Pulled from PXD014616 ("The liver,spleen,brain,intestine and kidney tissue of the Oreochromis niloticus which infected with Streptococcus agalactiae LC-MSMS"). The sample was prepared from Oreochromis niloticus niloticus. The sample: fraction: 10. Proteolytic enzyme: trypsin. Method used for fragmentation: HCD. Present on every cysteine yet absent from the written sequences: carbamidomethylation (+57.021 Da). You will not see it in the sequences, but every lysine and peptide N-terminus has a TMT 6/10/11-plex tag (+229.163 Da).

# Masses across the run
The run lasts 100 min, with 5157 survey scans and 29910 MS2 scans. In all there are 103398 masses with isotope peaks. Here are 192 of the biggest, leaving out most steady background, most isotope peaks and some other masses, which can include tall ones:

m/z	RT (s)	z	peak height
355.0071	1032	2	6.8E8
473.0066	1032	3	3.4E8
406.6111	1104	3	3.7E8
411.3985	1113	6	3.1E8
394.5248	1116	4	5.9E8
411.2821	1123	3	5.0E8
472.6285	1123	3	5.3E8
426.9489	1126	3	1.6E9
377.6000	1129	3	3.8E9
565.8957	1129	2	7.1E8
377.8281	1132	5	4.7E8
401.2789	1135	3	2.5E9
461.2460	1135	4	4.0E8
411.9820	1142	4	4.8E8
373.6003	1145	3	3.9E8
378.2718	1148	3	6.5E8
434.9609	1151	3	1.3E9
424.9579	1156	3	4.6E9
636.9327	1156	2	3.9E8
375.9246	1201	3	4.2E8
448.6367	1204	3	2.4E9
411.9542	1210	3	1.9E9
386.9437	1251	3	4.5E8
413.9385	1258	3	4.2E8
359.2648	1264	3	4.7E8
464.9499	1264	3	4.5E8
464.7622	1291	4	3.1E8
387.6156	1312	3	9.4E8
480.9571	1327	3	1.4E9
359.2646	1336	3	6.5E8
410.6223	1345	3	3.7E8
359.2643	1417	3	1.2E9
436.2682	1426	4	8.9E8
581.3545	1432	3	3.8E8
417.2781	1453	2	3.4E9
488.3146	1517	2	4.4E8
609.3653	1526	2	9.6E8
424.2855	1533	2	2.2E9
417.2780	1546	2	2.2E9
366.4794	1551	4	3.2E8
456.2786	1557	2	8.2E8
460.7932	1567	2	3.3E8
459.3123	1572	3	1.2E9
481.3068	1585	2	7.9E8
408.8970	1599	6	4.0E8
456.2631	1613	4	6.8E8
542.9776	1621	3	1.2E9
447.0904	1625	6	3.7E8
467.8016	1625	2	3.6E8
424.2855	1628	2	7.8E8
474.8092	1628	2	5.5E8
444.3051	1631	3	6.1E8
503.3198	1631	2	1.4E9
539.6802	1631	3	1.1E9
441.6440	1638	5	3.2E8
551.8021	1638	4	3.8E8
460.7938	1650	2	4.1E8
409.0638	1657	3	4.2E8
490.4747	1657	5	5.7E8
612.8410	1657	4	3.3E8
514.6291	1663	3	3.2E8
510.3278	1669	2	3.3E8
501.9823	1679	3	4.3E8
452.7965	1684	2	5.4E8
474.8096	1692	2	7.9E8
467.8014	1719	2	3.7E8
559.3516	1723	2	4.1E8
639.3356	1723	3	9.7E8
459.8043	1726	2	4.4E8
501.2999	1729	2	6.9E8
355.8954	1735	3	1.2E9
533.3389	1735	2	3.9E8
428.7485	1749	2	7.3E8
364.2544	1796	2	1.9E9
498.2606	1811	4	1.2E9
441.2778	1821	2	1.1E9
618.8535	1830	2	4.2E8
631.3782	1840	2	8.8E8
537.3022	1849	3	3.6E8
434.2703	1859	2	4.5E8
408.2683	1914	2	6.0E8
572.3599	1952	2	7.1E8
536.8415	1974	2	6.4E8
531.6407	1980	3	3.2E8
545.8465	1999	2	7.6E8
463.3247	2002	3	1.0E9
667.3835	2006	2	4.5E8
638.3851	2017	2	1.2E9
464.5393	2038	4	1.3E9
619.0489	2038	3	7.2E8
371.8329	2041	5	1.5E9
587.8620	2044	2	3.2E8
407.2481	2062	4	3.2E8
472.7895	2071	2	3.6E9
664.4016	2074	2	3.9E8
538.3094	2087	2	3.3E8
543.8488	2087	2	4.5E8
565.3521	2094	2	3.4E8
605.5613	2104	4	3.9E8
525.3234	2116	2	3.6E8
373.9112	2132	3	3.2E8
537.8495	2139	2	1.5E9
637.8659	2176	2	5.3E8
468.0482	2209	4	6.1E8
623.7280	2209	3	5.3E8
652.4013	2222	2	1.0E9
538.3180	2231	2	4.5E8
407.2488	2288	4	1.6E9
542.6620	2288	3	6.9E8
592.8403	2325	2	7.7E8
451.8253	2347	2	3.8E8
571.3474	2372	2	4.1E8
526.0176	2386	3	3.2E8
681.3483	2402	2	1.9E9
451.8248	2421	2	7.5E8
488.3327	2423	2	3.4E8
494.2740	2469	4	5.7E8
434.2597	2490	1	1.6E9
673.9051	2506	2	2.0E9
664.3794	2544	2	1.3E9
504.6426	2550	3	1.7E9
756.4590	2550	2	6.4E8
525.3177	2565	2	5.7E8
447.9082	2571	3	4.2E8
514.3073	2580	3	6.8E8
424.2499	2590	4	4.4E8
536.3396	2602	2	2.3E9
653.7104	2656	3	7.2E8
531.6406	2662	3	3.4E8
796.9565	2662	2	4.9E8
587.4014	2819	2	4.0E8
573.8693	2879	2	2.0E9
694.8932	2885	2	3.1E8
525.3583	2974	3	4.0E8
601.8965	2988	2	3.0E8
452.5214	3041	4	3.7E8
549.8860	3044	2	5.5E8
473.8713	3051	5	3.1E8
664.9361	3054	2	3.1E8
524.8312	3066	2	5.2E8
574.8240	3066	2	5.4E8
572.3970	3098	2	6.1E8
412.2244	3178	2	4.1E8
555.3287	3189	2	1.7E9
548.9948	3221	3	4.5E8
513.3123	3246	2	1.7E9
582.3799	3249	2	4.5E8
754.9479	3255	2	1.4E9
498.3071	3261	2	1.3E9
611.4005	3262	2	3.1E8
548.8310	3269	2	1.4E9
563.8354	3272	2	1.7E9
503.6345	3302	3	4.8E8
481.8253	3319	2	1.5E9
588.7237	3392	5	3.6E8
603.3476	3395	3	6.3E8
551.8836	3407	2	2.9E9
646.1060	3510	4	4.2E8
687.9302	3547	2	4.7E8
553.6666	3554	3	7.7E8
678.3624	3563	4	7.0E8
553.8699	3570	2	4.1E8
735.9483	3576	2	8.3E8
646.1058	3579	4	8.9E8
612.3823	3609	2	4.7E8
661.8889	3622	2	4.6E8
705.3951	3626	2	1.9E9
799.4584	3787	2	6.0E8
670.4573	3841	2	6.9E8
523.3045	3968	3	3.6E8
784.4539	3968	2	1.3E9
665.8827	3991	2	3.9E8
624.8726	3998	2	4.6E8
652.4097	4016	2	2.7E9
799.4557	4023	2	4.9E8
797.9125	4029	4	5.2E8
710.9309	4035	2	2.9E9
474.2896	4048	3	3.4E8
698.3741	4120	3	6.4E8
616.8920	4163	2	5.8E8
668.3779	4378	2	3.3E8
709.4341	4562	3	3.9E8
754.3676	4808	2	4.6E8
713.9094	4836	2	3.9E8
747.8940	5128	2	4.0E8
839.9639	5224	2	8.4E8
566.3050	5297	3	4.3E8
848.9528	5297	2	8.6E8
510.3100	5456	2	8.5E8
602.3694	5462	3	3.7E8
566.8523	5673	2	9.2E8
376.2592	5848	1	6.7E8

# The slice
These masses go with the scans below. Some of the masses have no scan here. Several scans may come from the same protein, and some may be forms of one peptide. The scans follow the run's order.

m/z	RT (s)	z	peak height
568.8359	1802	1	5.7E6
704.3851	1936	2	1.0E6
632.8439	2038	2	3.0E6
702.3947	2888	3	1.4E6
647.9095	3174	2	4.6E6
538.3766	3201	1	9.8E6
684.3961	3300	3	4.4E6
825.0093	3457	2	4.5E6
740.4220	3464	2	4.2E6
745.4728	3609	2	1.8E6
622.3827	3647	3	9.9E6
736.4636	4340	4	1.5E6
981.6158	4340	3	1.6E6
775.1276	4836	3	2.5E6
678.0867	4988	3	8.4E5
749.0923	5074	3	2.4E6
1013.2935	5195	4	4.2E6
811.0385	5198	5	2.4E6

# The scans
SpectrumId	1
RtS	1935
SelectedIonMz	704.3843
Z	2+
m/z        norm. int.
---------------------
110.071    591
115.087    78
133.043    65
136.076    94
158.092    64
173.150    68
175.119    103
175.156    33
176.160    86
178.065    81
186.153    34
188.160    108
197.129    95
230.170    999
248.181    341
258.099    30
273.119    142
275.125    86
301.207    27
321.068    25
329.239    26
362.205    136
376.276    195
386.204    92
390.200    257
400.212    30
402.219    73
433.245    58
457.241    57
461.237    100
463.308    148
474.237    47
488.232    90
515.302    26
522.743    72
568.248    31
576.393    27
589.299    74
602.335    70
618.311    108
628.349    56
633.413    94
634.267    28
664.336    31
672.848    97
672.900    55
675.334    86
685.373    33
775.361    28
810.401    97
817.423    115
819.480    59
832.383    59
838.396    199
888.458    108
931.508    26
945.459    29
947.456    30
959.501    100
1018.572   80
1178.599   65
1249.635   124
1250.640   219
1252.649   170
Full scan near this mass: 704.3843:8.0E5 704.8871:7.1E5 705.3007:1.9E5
Ion assignments: 376.28 = y1; 463.31 = y2; 576.39 = y3; 633.41 = y4; 819.48 = y6; 1018.57 = y8; 390.20 = b1; 461.24 = b2; 589.30 = b3; 775.36 = b5; 832.38 = b6; 945.46 = b7; 362.21 = a1; 433.25 = a2; 133.04 = C(cam) immonium; 230.17 = intact tag
Best candidate: CAQDAGLSK (confidence 99%)
From: Histidine triad nucleotide binding protein 1 (HINT1, I3IWZ9)

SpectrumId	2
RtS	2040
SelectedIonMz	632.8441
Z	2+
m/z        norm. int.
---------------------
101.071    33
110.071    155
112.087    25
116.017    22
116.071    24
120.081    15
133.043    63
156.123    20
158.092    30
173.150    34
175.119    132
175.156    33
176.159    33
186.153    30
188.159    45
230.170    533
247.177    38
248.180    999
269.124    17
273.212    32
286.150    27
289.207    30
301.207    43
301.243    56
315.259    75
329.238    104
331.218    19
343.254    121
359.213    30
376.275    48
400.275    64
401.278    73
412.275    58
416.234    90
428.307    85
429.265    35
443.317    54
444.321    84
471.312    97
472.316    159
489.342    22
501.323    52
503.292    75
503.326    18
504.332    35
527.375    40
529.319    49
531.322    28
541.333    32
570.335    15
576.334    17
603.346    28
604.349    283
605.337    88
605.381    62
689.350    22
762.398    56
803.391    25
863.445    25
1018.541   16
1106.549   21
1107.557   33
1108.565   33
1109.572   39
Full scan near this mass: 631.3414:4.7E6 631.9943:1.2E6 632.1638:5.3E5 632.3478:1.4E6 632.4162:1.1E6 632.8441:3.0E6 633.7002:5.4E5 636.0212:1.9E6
Ion assignments: 175.12 = y1; 503.29 = y4; 689.35 = y6; 301.21 = b1; 429.27 = b2; 576.33 = b3; 762.40 = b5; 863.45 = b6; 158.09 = y1-NH3; 286.15 = y2-NH3; 273.21 = a1; 101.07 = Q immonium; 112.09 = R-NH3 immonium; 120.08 = F immonium; 230.17 = intact tag
Best candidate: AQFADTVQR (confidence 90%)
From: E3 UFM1-protein ligase 1 (UFL1, I3JZG6)

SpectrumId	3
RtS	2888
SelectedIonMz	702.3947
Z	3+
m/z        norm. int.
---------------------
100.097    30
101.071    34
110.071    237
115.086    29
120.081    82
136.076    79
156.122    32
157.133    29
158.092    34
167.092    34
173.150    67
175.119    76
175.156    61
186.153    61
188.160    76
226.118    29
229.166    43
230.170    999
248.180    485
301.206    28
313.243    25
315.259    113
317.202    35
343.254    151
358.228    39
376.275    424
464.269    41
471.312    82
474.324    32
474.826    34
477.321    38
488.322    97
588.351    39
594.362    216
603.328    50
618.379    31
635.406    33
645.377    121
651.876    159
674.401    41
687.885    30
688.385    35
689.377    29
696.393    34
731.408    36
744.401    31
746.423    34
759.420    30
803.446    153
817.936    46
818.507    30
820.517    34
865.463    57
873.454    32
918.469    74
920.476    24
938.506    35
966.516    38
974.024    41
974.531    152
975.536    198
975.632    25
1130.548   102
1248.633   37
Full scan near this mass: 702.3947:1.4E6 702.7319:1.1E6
Ion assignments: 376.28 = y1; 588.35 = y3; 645.38 = y4; 746.42 = y5; 803.45 = y6; 918.47 = y7; 1130.55 = y9; 744.40 = y10^2; 817.94 = y11^2; 343.25 = b1; 471.31 = b2; 618.38 = b3; 975.63 = b4; 488.32 = b4^2; 594.36 = b6^2; 651.88 = b7^2; 759.42 = b10^2; 865.46 = b12^2; 873.45 = y12-NH3^2; 315.26 = a1; 696.39 = precursor-H2O^3; 101.07 = Q immonium; 120.08 = F immonium; 230.17 = intact tag
Best candidate: IQFKPDDGTGPDK (confidence 90%)
From: KH-type splicing regulatory protein (KHSRP, A0A669EKV9)

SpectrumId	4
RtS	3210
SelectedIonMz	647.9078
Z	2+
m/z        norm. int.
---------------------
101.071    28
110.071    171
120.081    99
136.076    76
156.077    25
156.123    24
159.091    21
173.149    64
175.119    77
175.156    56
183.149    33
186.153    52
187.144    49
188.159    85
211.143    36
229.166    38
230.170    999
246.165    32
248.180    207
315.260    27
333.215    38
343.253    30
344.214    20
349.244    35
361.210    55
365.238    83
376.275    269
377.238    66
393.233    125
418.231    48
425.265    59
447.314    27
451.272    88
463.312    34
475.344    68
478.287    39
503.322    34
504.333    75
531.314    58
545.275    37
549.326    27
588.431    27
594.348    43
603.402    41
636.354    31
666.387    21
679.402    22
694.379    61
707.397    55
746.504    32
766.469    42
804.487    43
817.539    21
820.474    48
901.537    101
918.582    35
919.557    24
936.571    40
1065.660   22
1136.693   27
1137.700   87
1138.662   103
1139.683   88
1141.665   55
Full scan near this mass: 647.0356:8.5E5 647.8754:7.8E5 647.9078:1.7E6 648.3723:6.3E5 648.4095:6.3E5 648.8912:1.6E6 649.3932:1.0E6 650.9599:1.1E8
Ion assignments: 376.28 = y1; 475.34 = y2; 588.43 = y3; 746.50 = y5; 817.54 = y6; 918.58 = y7; 377.24 = b1; 478.29 = b2; 549.33 = b3; 636.35 = b4; 707.40 = b5; 820.47 = b6; 919.56 = b7; 365.24 = y5-NH3^2; 531.31 = b3-H2O; 901.54 = b7-H2O; 349.24 = a1; 679.40 = a5; 120.08 = F immonium; 230.17 = intact tag
Best candidate: FTASAIVK (confidence 99%)
From: Nucleoporin 160 (NUP160, A0A669DLG9)

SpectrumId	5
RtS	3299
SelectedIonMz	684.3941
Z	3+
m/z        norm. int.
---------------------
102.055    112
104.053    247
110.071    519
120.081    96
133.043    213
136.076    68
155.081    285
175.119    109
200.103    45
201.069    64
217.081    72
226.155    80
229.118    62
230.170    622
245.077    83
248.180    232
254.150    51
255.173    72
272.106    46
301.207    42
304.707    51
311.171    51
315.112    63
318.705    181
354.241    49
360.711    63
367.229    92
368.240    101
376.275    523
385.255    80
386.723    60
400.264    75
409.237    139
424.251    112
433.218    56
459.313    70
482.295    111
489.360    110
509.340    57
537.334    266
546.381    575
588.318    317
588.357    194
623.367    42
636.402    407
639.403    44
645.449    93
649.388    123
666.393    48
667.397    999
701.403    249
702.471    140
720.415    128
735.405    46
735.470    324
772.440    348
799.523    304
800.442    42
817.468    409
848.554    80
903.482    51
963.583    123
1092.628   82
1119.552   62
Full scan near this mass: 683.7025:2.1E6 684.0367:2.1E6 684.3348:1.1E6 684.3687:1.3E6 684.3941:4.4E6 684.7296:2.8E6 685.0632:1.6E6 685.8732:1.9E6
Ion assignments: 376.28 = y1; 489.36 = y2; 546.38 = y3; 645.45 = y4; 702.47 = y5; 799.52 = y6; 400.26 = y6^2; 367.23 = b1; 424.25 = b2; 537.33 = b3; 636.40 = b4; 318.71 = b4^2; 735.47 = b5; 368.24 = b5^2; 848.55 = b6; 963.58 = b7; 482.30 = b7^2; 1092.63 = b8; 509.34 = a3; 155.08 = internal PG; 217.08 = internal DE-CO; 229.12 = internal ID; 245.08 = internal DE; 254.15 = internal PGV; 311.17 = internal PGVG; 315.11 = internal CPG; 102.06 = E immonium; 110.07 = H immonium; 133.04 = C(cam) immonium; 230.17 = intact tag
Best candidate: HGIVVIDECPGVGIK (confidence 99%)
From: Beta-glucuronidase (GUSB, I3K4T9)
Likely also present: AATDLAMSELPPTHPIR, charge 3, m/z 683.70; its peaks: 175.12 = y1; 385.26 = y3; 588.32 = b4; 701.40 = b5; 720.42 = y6; 772.44 = b6; 817.47 = y7; 903.48 = b7; 1119.55 = b9

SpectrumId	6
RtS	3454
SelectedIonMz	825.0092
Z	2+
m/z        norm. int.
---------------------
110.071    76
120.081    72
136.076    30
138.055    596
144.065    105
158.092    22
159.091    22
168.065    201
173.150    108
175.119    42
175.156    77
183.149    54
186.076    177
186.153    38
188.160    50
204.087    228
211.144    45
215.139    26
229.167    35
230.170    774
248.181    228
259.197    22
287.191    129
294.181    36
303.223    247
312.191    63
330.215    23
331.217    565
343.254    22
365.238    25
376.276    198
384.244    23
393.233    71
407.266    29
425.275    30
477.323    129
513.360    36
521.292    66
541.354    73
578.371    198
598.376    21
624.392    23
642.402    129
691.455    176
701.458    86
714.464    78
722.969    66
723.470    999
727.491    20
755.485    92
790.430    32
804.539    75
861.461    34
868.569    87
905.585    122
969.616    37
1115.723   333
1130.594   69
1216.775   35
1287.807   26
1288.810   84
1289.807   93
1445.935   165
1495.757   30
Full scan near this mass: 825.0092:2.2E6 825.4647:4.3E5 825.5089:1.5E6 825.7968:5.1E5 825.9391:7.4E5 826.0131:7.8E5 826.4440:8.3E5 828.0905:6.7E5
Ion assignments: 376.28 = y1; 477.32 = y2; 578.37 = y3; 691.46 = y4; 804.54 = y5; 905.59 = y6; 1115.72 = y8; 331.22 = b1; 541.35 = b3; 642.40 = b4; 755.49 = b5; 868.57 = b6; 969.62 = b7; 624.39 = b4-H2O; 303.22 = a1; 513.36 = a3; 727.49 = a5; 138.06 = HexNAc fragment; 144.07 = HexNAc fragment; 168.07 = HexNAc-2H2O; 186.08 = HexNAc-H2O; 204.09 = HexNAc; 723.47 = Y0^2; 1445.94 = Y0; 183.15 = internal PI-CO; 211.14 = internal PI; 215.14 = internal IT; 294.18 = internal PIT-H2O; 312.19 = internal PIT; 425.28 = internal PITI; 230.17 = intact tag
Best candidate: TPITILTTK + O-linked sugar of composition HexNAc1 (+203.079 Da) (site open) (confidence 90%)
From: Host cell factor 1 (hcfc1a, I3KWS6)

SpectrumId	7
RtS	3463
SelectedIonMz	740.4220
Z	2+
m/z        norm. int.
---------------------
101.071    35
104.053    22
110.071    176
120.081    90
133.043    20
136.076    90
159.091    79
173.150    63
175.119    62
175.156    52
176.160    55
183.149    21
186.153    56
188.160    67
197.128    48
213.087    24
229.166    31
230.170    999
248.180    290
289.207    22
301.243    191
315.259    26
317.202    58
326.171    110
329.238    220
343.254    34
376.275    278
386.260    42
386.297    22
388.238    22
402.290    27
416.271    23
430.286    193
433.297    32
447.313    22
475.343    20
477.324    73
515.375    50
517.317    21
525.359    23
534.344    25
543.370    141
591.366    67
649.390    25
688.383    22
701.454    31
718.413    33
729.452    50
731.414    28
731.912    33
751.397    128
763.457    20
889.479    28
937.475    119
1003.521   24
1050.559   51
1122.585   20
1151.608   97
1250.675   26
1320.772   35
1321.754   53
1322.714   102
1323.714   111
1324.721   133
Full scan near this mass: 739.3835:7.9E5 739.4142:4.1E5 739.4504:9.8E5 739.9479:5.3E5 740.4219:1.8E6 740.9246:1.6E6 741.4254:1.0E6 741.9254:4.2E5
Ion assignments: 376.28 = y1; 477.32 = y2; 591.37 = y3; 751.40 = y4; 937.48 = y5; 1050.56 = y6; 1151.61 = y7; 329.24 = b1; 430.29 = b2; 543.37 = b3; 729.45 = b4; 889.48 = b5; 1003.52 = b6; 525.36 = b3-H2O; 301.24 = a1; 402.29 = a2; 515.38 = a3; 701.45 = a4; 731.41 = precursor-H2O^2; 731.91 = precursor-NH3^2; 133.04 = C(cam) immonium; 159.09 = W immonium; 230.17 = intact tag
Best candidate: VTLWCNTK (confidence 99%)
From: Neutrophil cytosolic factor 2 (ncf2, A0A669E4W5)

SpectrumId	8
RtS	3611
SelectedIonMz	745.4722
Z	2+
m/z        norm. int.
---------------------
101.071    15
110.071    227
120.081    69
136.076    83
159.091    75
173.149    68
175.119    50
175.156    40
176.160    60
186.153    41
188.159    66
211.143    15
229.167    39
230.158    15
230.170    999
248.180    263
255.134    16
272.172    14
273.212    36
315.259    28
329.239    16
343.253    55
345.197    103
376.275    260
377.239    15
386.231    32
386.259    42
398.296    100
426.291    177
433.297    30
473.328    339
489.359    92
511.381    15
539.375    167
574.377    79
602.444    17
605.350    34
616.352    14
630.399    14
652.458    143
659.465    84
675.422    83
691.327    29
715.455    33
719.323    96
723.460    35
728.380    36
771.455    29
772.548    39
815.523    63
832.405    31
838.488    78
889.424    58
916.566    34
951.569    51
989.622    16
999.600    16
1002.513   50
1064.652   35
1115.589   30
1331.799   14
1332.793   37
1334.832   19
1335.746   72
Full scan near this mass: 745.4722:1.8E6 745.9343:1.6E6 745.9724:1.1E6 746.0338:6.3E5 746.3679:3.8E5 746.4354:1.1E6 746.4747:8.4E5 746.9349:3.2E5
Ion assignments: 376.28 = y1; 473.33 = y2; 574.38 = y3; 675.42 = y4; 838.49 = y5; 951.57 = y6; 1064.65 = y7; 426.29 = b2; 539.38 = b3; 652.46 = b4; 815.52 = b5; 916.57 = b6; 999.60 = b7-H2O; 398.30 = a2; 511.38 = a3; 136.08 = Y immonium; 230.17 = intact tag
Best candidate: PVLLYTTPK (confidence 99%)
From: Beta-glucuronidase (GUSB, I3K4T9)

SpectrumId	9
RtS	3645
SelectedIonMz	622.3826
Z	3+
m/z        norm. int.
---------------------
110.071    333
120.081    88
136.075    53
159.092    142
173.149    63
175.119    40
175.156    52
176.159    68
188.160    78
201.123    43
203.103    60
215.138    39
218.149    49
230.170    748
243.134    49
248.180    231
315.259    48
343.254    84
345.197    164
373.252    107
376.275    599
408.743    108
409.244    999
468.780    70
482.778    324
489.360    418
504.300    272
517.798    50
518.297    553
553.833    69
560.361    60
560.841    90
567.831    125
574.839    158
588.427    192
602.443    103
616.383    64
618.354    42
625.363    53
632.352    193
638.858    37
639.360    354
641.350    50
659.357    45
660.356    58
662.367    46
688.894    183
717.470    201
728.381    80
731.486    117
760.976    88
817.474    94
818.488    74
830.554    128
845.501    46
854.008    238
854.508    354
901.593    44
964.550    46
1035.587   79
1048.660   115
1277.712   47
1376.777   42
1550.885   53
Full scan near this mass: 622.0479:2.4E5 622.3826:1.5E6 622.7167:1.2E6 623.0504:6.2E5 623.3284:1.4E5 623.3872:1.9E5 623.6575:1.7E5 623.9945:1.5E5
Ion assignments: 376.28 = y1; 489.36 = y2; 588.43 = y3; 717.47 = y4; 830.55 = y5; 901.59 = y6; 1048.66 = y7; 760.98 = y9^2; 345.20 = b1; 817.47 = b3; 409.24 = b3^2; 964.55 = b4; 482.78 = b4^2; 1035.59 = b5; 518.30 = b5^2; 574.84 = b6^2; 1277.71 = b7; 639.36 = b7^2; 1376.78 = b8; 688.89 = b8^2; 616.38 = precursor-H2O^3; 215.14 = internal IE-CO; 243.13 = internal IE; 120.08 = F immonium; 230.17 = intact tag
Best candidate: DKDFAIEVIK (confidence 98%)
From: inorganic diphosphatase (PPA1, A0A669F332)

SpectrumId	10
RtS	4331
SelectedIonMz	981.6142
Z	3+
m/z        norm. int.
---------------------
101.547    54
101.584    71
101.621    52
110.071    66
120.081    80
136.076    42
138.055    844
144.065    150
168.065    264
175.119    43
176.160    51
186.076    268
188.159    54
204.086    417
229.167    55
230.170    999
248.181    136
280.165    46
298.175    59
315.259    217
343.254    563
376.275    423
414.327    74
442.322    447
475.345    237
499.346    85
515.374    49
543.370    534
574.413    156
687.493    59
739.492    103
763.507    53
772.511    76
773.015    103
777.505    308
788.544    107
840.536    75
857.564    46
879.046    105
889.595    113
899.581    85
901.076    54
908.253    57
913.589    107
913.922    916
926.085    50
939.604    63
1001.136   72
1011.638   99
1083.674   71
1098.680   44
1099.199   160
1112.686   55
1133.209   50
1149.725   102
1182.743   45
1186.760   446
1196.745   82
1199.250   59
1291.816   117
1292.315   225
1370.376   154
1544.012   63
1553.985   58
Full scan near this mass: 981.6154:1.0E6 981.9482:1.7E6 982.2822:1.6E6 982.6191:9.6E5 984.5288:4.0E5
Ion assignments: 376.28 = y1; 475.35 = y2; 574.41 = y3; 687.49 = y4; 788.54 = y5; 889.60 = y6; 1186.76 = y9; 1544.01 = y10; 772.51 = y10^2; 857.56 = y12^2; 901.08 = y13^2; 1001.14 = y15^2; 1099.20 = y17^2; 1149.73 = y18^2; 1199.25 = y19^2; 343.25 = b1; 442.32 = b2; 543.37 = b3; 739.49 = b5; 840.54 = b6; 939.60 = b7; 1196.75 = b10; 1553.99 = b11; 777.51 = b11^2; 926.09 = b14^2; 1083.67 = b17^2; 1133.21 = b18^2; 1182.74 = b19^2; 763.51 = y10-H2O^2; 315.26 = a1; 414.33 = a2; 515.37 = a3; 138.06 = HexNAc fragment; 144.07 = HexNAc fragment; 168.07 = HexNAc-2H2O; 186.08 = HexNAc-H2O; 204.09 = HexNAc; 913.92 = Y0^3; 1370.38 = Y0^2; 280.17 = internal VTP-H2O; 298.18 = internal VTP; 230.17 = intact tag; 773.02 = y10^2 M+1
Best candidate: LVTPVTVSAVKPTVTTLVVK and O-linked sugar of composition HexNAc1 (+203.079 Da), position not fixed by the fragments (confidence 90%)
From: Host cell factor 1 (hcfc1a, I3KWS6)

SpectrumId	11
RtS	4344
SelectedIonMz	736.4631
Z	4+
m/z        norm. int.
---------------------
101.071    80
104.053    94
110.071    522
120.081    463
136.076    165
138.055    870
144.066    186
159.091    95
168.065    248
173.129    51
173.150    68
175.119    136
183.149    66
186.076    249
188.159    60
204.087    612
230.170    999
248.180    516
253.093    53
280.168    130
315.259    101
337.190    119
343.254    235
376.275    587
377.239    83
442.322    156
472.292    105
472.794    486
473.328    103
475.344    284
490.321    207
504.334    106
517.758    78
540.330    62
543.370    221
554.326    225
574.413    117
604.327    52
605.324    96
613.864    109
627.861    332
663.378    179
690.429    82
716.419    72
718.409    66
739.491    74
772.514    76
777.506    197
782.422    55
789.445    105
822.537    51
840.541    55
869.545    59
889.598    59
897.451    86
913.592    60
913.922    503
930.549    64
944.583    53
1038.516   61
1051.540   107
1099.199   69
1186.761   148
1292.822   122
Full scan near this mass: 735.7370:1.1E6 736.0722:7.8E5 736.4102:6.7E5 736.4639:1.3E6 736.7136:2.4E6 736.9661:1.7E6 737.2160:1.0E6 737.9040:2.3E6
Ion assignments: 376.28 = y1; 475.34 = y2; 574.41 = y3; 889.60 = y6; 1186.76 = y9; 772.51 = y10^2; 1099.20 = y17^2; 343.25 = b1; 442.32 = b2; 543.37 = b3; 739.49 = b5; 840.54 = b6; 777.51 = b11^2; 822.54 = b6-H2O; 315.26 = a1; 138.06 = HexNAc fragment; 144.07 = HexNAc fragment; 168.07 = HexNAc-2H2O; 186.08 = HexNAc-H2O; 204.09 = HexNAc; 913.92 = Y0^3; 230.17 = intact tag
Best candidate: LVTPVTVSAVKPTVTTLVVK with O-linked sugar of composition HexNAc1 (+203.079 Da); the site is not settled (confidence 90%)
From: Host cell factor 1 (hcfc1a, I3KWS6)

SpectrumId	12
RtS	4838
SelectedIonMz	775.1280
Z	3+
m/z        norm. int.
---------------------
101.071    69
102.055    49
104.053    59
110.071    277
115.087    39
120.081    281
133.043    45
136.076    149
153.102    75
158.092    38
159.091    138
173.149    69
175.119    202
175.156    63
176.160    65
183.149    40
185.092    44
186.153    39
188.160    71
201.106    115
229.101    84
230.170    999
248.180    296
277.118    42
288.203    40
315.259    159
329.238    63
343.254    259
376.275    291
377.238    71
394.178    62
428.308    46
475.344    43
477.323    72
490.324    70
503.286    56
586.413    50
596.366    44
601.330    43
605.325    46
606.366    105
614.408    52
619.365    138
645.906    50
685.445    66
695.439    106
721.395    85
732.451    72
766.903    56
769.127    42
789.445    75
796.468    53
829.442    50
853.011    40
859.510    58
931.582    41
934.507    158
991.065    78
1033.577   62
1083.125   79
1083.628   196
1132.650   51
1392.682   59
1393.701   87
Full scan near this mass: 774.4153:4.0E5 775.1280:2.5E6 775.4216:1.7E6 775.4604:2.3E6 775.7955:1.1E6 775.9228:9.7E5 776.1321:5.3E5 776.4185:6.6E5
Ion assignments: 376.28 = y1; 477.32 = y2; 606.37 = y3; 721.40 = y4; 596.37 = y6^2; 645.91 = y7^2; 695.44 = y8^2; 796.47 = y10^2; 853.01 = y11^2; 991.07 = y13^2; 343.25 = b1; 490.32 = b2; 619.37 = b3; 732.45 = b4; 934.51 = b6; 1033.58 = b7; 1132.65 = b8; 859.51 = b11^2; 315.26 = a1; 769.13 = precursor-H2O^3; 685.45 = internal VLKD; 102.06 = E immonium; 120.08 = F immonium; 230.17 = intact tag
Best candidate: LFEISDVVLKDETK (confidence 99%)
From: Elongation factor 1-beta (FARSB, I3KYT1)

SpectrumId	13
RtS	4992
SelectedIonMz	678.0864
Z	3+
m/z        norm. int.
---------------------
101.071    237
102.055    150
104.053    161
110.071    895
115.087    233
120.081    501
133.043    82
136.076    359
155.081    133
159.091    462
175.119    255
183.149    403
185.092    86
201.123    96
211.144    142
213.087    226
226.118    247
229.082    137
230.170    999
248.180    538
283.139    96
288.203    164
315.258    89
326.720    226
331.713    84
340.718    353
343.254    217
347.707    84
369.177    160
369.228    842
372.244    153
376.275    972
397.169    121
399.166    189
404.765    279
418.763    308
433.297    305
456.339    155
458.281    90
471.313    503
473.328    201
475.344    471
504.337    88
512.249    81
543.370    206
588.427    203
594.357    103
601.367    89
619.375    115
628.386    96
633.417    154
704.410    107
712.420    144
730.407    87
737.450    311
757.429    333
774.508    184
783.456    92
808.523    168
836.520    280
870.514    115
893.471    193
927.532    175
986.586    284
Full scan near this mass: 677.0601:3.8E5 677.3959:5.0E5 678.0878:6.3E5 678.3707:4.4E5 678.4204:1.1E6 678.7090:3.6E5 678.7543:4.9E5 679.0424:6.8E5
Ion assignments: 376.28 = y1; 475.34 = y2; 588.43 = y3; 774.51 = y4; 986.59 = y6; 343.25 = b1; 456.34 = b2; 543.37 = b3; 340.72 = b4^2; 737.45 = b5; 369.23 = b5^2; 836.52 = b6; 418.76 = b6^2; 331.71 = b4-H2O^2; 458.28 = b7-H2O^2; 315.26 = a1; 808.52 = a6; 183.15 = internal PL-CO; 185.09 = internal PD-CO; 201.12 = internal LS; 211.14 = internal PL; 213.09 = internal PD; 399.17 = internal PDW; 512.25 = internal LPDW; 110.07 = H immonium; 159.09 = W immonium; 230.17 = intact tag
Best candidate: LLSHGVPLPDWLVK (confidence 99%)
From: Nucleoporin 160 (NUP160, A0A669DLG9)

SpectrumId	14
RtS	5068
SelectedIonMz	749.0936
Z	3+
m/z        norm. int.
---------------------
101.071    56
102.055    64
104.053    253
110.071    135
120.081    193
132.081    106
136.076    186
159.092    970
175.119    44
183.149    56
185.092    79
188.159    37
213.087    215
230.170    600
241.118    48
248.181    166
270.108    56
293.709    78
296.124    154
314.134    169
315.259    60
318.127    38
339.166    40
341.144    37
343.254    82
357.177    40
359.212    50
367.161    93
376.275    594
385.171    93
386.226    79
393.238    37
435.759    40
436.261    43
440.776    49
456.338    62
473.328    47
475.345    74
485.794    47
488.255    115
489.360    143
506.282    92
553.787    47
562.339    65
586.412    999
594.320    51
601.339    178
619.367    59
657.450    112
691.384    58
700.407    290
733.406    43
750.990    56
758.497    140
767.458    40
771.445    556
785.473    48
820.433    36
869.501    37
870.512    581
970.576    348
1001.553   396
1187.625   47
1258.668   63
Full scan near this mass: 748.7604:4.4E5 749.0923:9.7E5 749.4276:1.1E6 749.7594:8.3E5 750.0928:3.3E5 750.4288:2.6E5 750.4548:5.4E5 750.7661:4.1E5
Ion assignments: 376.28 = y1; 562.34 = y3; 691.38 = y4; 343.25 = b1; 785.47 = b6; 767.46 = b6-H2O; 315.26 = a1; 101.07 = Q immonium; 102.06 = E immonium; 230.17 = intact tag
Best candidate: LQAAATLAEVANGIEGEK as its M+2 isotope (confidence 35%); alternatively LQAAATLAEVAN(deam)GIEGEK as its M+1 isotope (confidence 5%); alternatively other (confidence 60%)
The 1 Da shift has two readings: isotope or deamidation.
From: Host cell factor 1 (hcfc1a, I3KWS6), if the peptide is right

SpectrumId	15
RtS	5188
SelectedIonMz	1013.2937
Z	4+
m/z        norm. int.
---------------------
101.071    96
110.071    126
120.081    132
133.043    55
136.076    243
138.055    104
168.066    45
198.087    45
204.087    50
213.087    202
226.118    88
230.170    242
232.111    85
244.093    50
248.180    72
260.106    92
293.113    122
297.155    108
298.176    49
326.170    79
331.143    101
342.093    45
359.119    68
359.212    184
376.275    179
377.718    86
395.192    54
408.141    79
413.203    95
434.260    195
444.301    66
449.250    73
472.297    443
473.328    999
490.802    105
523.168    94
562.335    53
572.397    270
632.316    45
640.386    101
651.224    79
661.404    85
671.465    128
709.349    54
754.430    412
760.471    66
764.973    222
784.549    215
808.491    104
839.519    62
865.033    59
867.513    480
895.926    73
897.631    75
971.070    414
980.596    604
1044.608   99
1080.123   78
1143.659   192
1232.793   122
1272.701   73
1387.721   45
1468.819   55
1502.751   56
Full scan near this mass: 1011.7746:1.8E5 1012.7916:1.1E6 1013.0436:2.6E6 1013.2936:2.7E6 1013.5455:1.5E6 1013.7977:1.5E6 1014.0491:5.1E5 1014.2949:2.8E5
Ion assignments: 376.28 = y1; 473.33 = y2; 572.40 = y3; 671.47 = y4; 784.55 = y5; 897.63 = y6; 1232.79 = y9; 764.97 = y12^2; 808.49 = y13^2; 865.03 = y14^2; 971.07 = y16^2; 1044.61 = y17^2; 1080.12 = y18^2; 359.21 = b1; 472.30 = b2; 640.39 = b4; 754.43 = b5; 867.51 = b6; 980.60 = b7; 1143.66 = b8; 1272.70 = b9; 1387.72 = b10; 1502.75 = b11; 444.30 = a2; 839.52 = a6; 213.09 = internal PD; 226.12 = internal PQ; 232.11 = internal CV-CO; 244.09 = internal DQ; 260.11 = internal CV; 293.11 = internal YE; 297.16 = internal PQA; 298.18 = internal ISP; 326.17 = internal PDI; 331.14 = internal CVA; 359.12 = internal DDQ; 408.14 = internal YED; 413.20 = internal PDIS; 449.25 = internal PTHI; 523.17 = internal YEDD; 562.34 = internal PTHIL; 632.32 = internal PQAPTH; 661.40 = internal PTHILV; 101.07 = Q immonium; 110.07 = H immonium; 120.08 = F immonium; 133.04 = C(cam) immonium; 136.08 = Y immonium; 230.17 = intact tag
Best candidate: EIPANLIYEDDQCVAFPDISPQAPTHILVVPK as its M+2 isotope (confidence 99%)
From: Histidine triad nucleotide binding protein 1 (HINT1, I3IWZ9)

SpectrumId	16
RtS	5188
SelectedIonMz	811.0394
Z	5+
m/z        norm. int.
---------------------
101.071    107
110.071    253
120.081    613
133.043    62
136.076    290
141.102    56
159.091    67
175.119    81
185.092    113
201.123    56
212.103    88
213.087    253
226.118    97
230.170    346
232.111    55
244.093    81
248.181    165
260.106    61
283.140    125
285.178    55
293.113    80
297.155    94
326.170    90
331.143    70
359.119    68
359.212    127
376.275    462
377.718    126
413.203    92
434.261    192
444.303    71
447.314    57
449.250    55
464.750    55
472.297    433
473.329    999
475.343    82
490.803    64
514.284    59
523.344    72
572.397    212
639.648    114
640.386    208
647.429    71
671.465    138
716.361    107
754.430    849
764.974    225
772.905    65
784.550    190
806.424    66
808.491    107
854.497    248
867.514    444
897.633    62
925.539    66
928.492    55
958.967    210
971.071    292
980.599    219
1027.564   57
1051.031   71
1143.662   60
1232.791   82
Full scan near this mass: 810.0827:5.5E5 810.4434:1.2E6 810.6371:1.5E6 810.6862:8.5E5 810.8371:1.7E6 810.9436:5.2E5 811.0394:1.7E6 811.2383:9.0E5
Ion assignments: 376.28 = y1; 473.33 = y2; 572.40 = y3; 671.47 = y4; 784.55 = y5; 897.63 = y6; 1232.79 = y9; 764.97 = y12^2; 808.49 = y13^2; 971.07 = y16^2; 359.21 = b1; 472.30 = b2; 640.39 = b4; 754.43 = b5; 867.51 = b6; 980.60 = b7; 1143.66 = b8; 444.30 = a2; 185.09 = internal SP; 201.12 = internal IS; 213.09 = internal PD; 226.12 = internal PQ; 232.11 = internal CV-CO; 244.09 = internal DQ; 260.11 = internal CV; 283.14 = internal PAN; 293.11 = internal YE; 297.16 = internal PQA; 326.17 = internal PDI; 331.14 = internal CVA; 359.12 = internal DDQ; 413.20 = internal PDIS; 449.25 = internal PTHI; 101.07 = Q immonium; 110.07 = H immonium; 120.08 = F immonium; 133.04 = C(cam) immonium; 136.08 = Y immonium; 230.17 = intact tag
Best candidate: EIPANLIYEDDQCVAFPDISPQAPTHILVVPK as its M+3 isotope (confidence 98%)
From: Histidine triad nucleotide binding protein 1 (HINT1, I3IWZ9)

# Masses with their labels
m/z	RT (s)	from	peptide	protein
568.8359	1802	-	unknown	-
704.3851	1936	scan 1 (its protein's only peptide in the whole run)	CAQDAGLSK	HINT1 (rests on one peptide)
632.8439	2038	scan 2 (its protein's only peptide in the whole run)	AQFADTVQR	UFL1 (rests on one peptide)
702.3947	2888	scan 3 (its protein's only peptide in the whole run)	IQFKPDDGTGPDK	KHSRP (rests on one peptide)
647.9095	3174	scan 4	FTASAIVK	NUP160
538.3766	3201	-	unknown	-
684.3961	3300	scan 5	HGIVVIDECPGVGIK	GUSB
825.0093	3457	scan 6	TPITILTTK with O-linked sugar of composition HexNAc1 (+203.079 Da); the site is not settled	hcfc1a
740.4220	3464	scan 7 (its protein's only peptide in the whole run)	VTLWCNTK	ncf2 (rests on one peptide)
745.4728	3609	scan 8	PVLLYTTPK	GUSB
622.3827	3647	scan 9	DKDFAIEVIK	PPA1
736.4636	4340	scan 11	LVTPVTVSAVKPTVTTLVVK, carrying O-linked sugar of composition HexNAc1 (+203.079 Da) at an undetermined site	hcfc1a
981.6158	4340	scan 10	LVTPVTVSAVKPTVTTLVVK and O-linked sugar of composition HexNAc1 (+203.079 Da), position not fixed by the fragments	hcfc1a
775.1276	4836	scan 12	LFEISDVVLKDETK	FARSB
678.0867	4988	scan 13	LLSHGVPLPDWLVK	NUP160
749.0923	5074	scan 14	LQAAATLAEVANGIEGEK as its M+2 isotope (only a guess)	hcfc1a, if the peptide is right
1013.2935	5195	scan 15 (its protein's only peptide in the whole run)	EIPANLIYEDDQCVAFPDISPQAPTHILVVPK as its M+2 isotope	HINT1 (rests on one peptide)
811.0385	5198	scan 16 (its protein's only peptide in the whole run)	EIPANLIYEDDQCVAFPDISPQAPTHILVVPK as its M+3 isotope	HINT1 (rests on one peptide)

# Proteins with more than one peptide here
- Scans 1, 15 and 16: 2 peptides of Histidine triad nucleotide binding protein 1 (HINT1, I3IWZ9). These scans cover residues 26-57 and 84-92 of its 126 residues.
- Scans 4 and 13: 2 peptides of Nucleoporin 160 (NUP160, A0A669DLG9). These scans cover residues 428-435 and 1277-1290 of its 1399 residues.
- Scans 5 and 8: 2 peptides of Beta-glucuronidase (GUSB, I3K4T9). These scans cover residues 218-226 and 401-415 of its 648 residues.
- Scans 6, 10 and 11: 2 peptides of Host cell factor 1 (hcfc1a, I3KWS6). These scans cover residues 759-767 and 822-841 of its 1752 residues. Scan 14 may belong here too.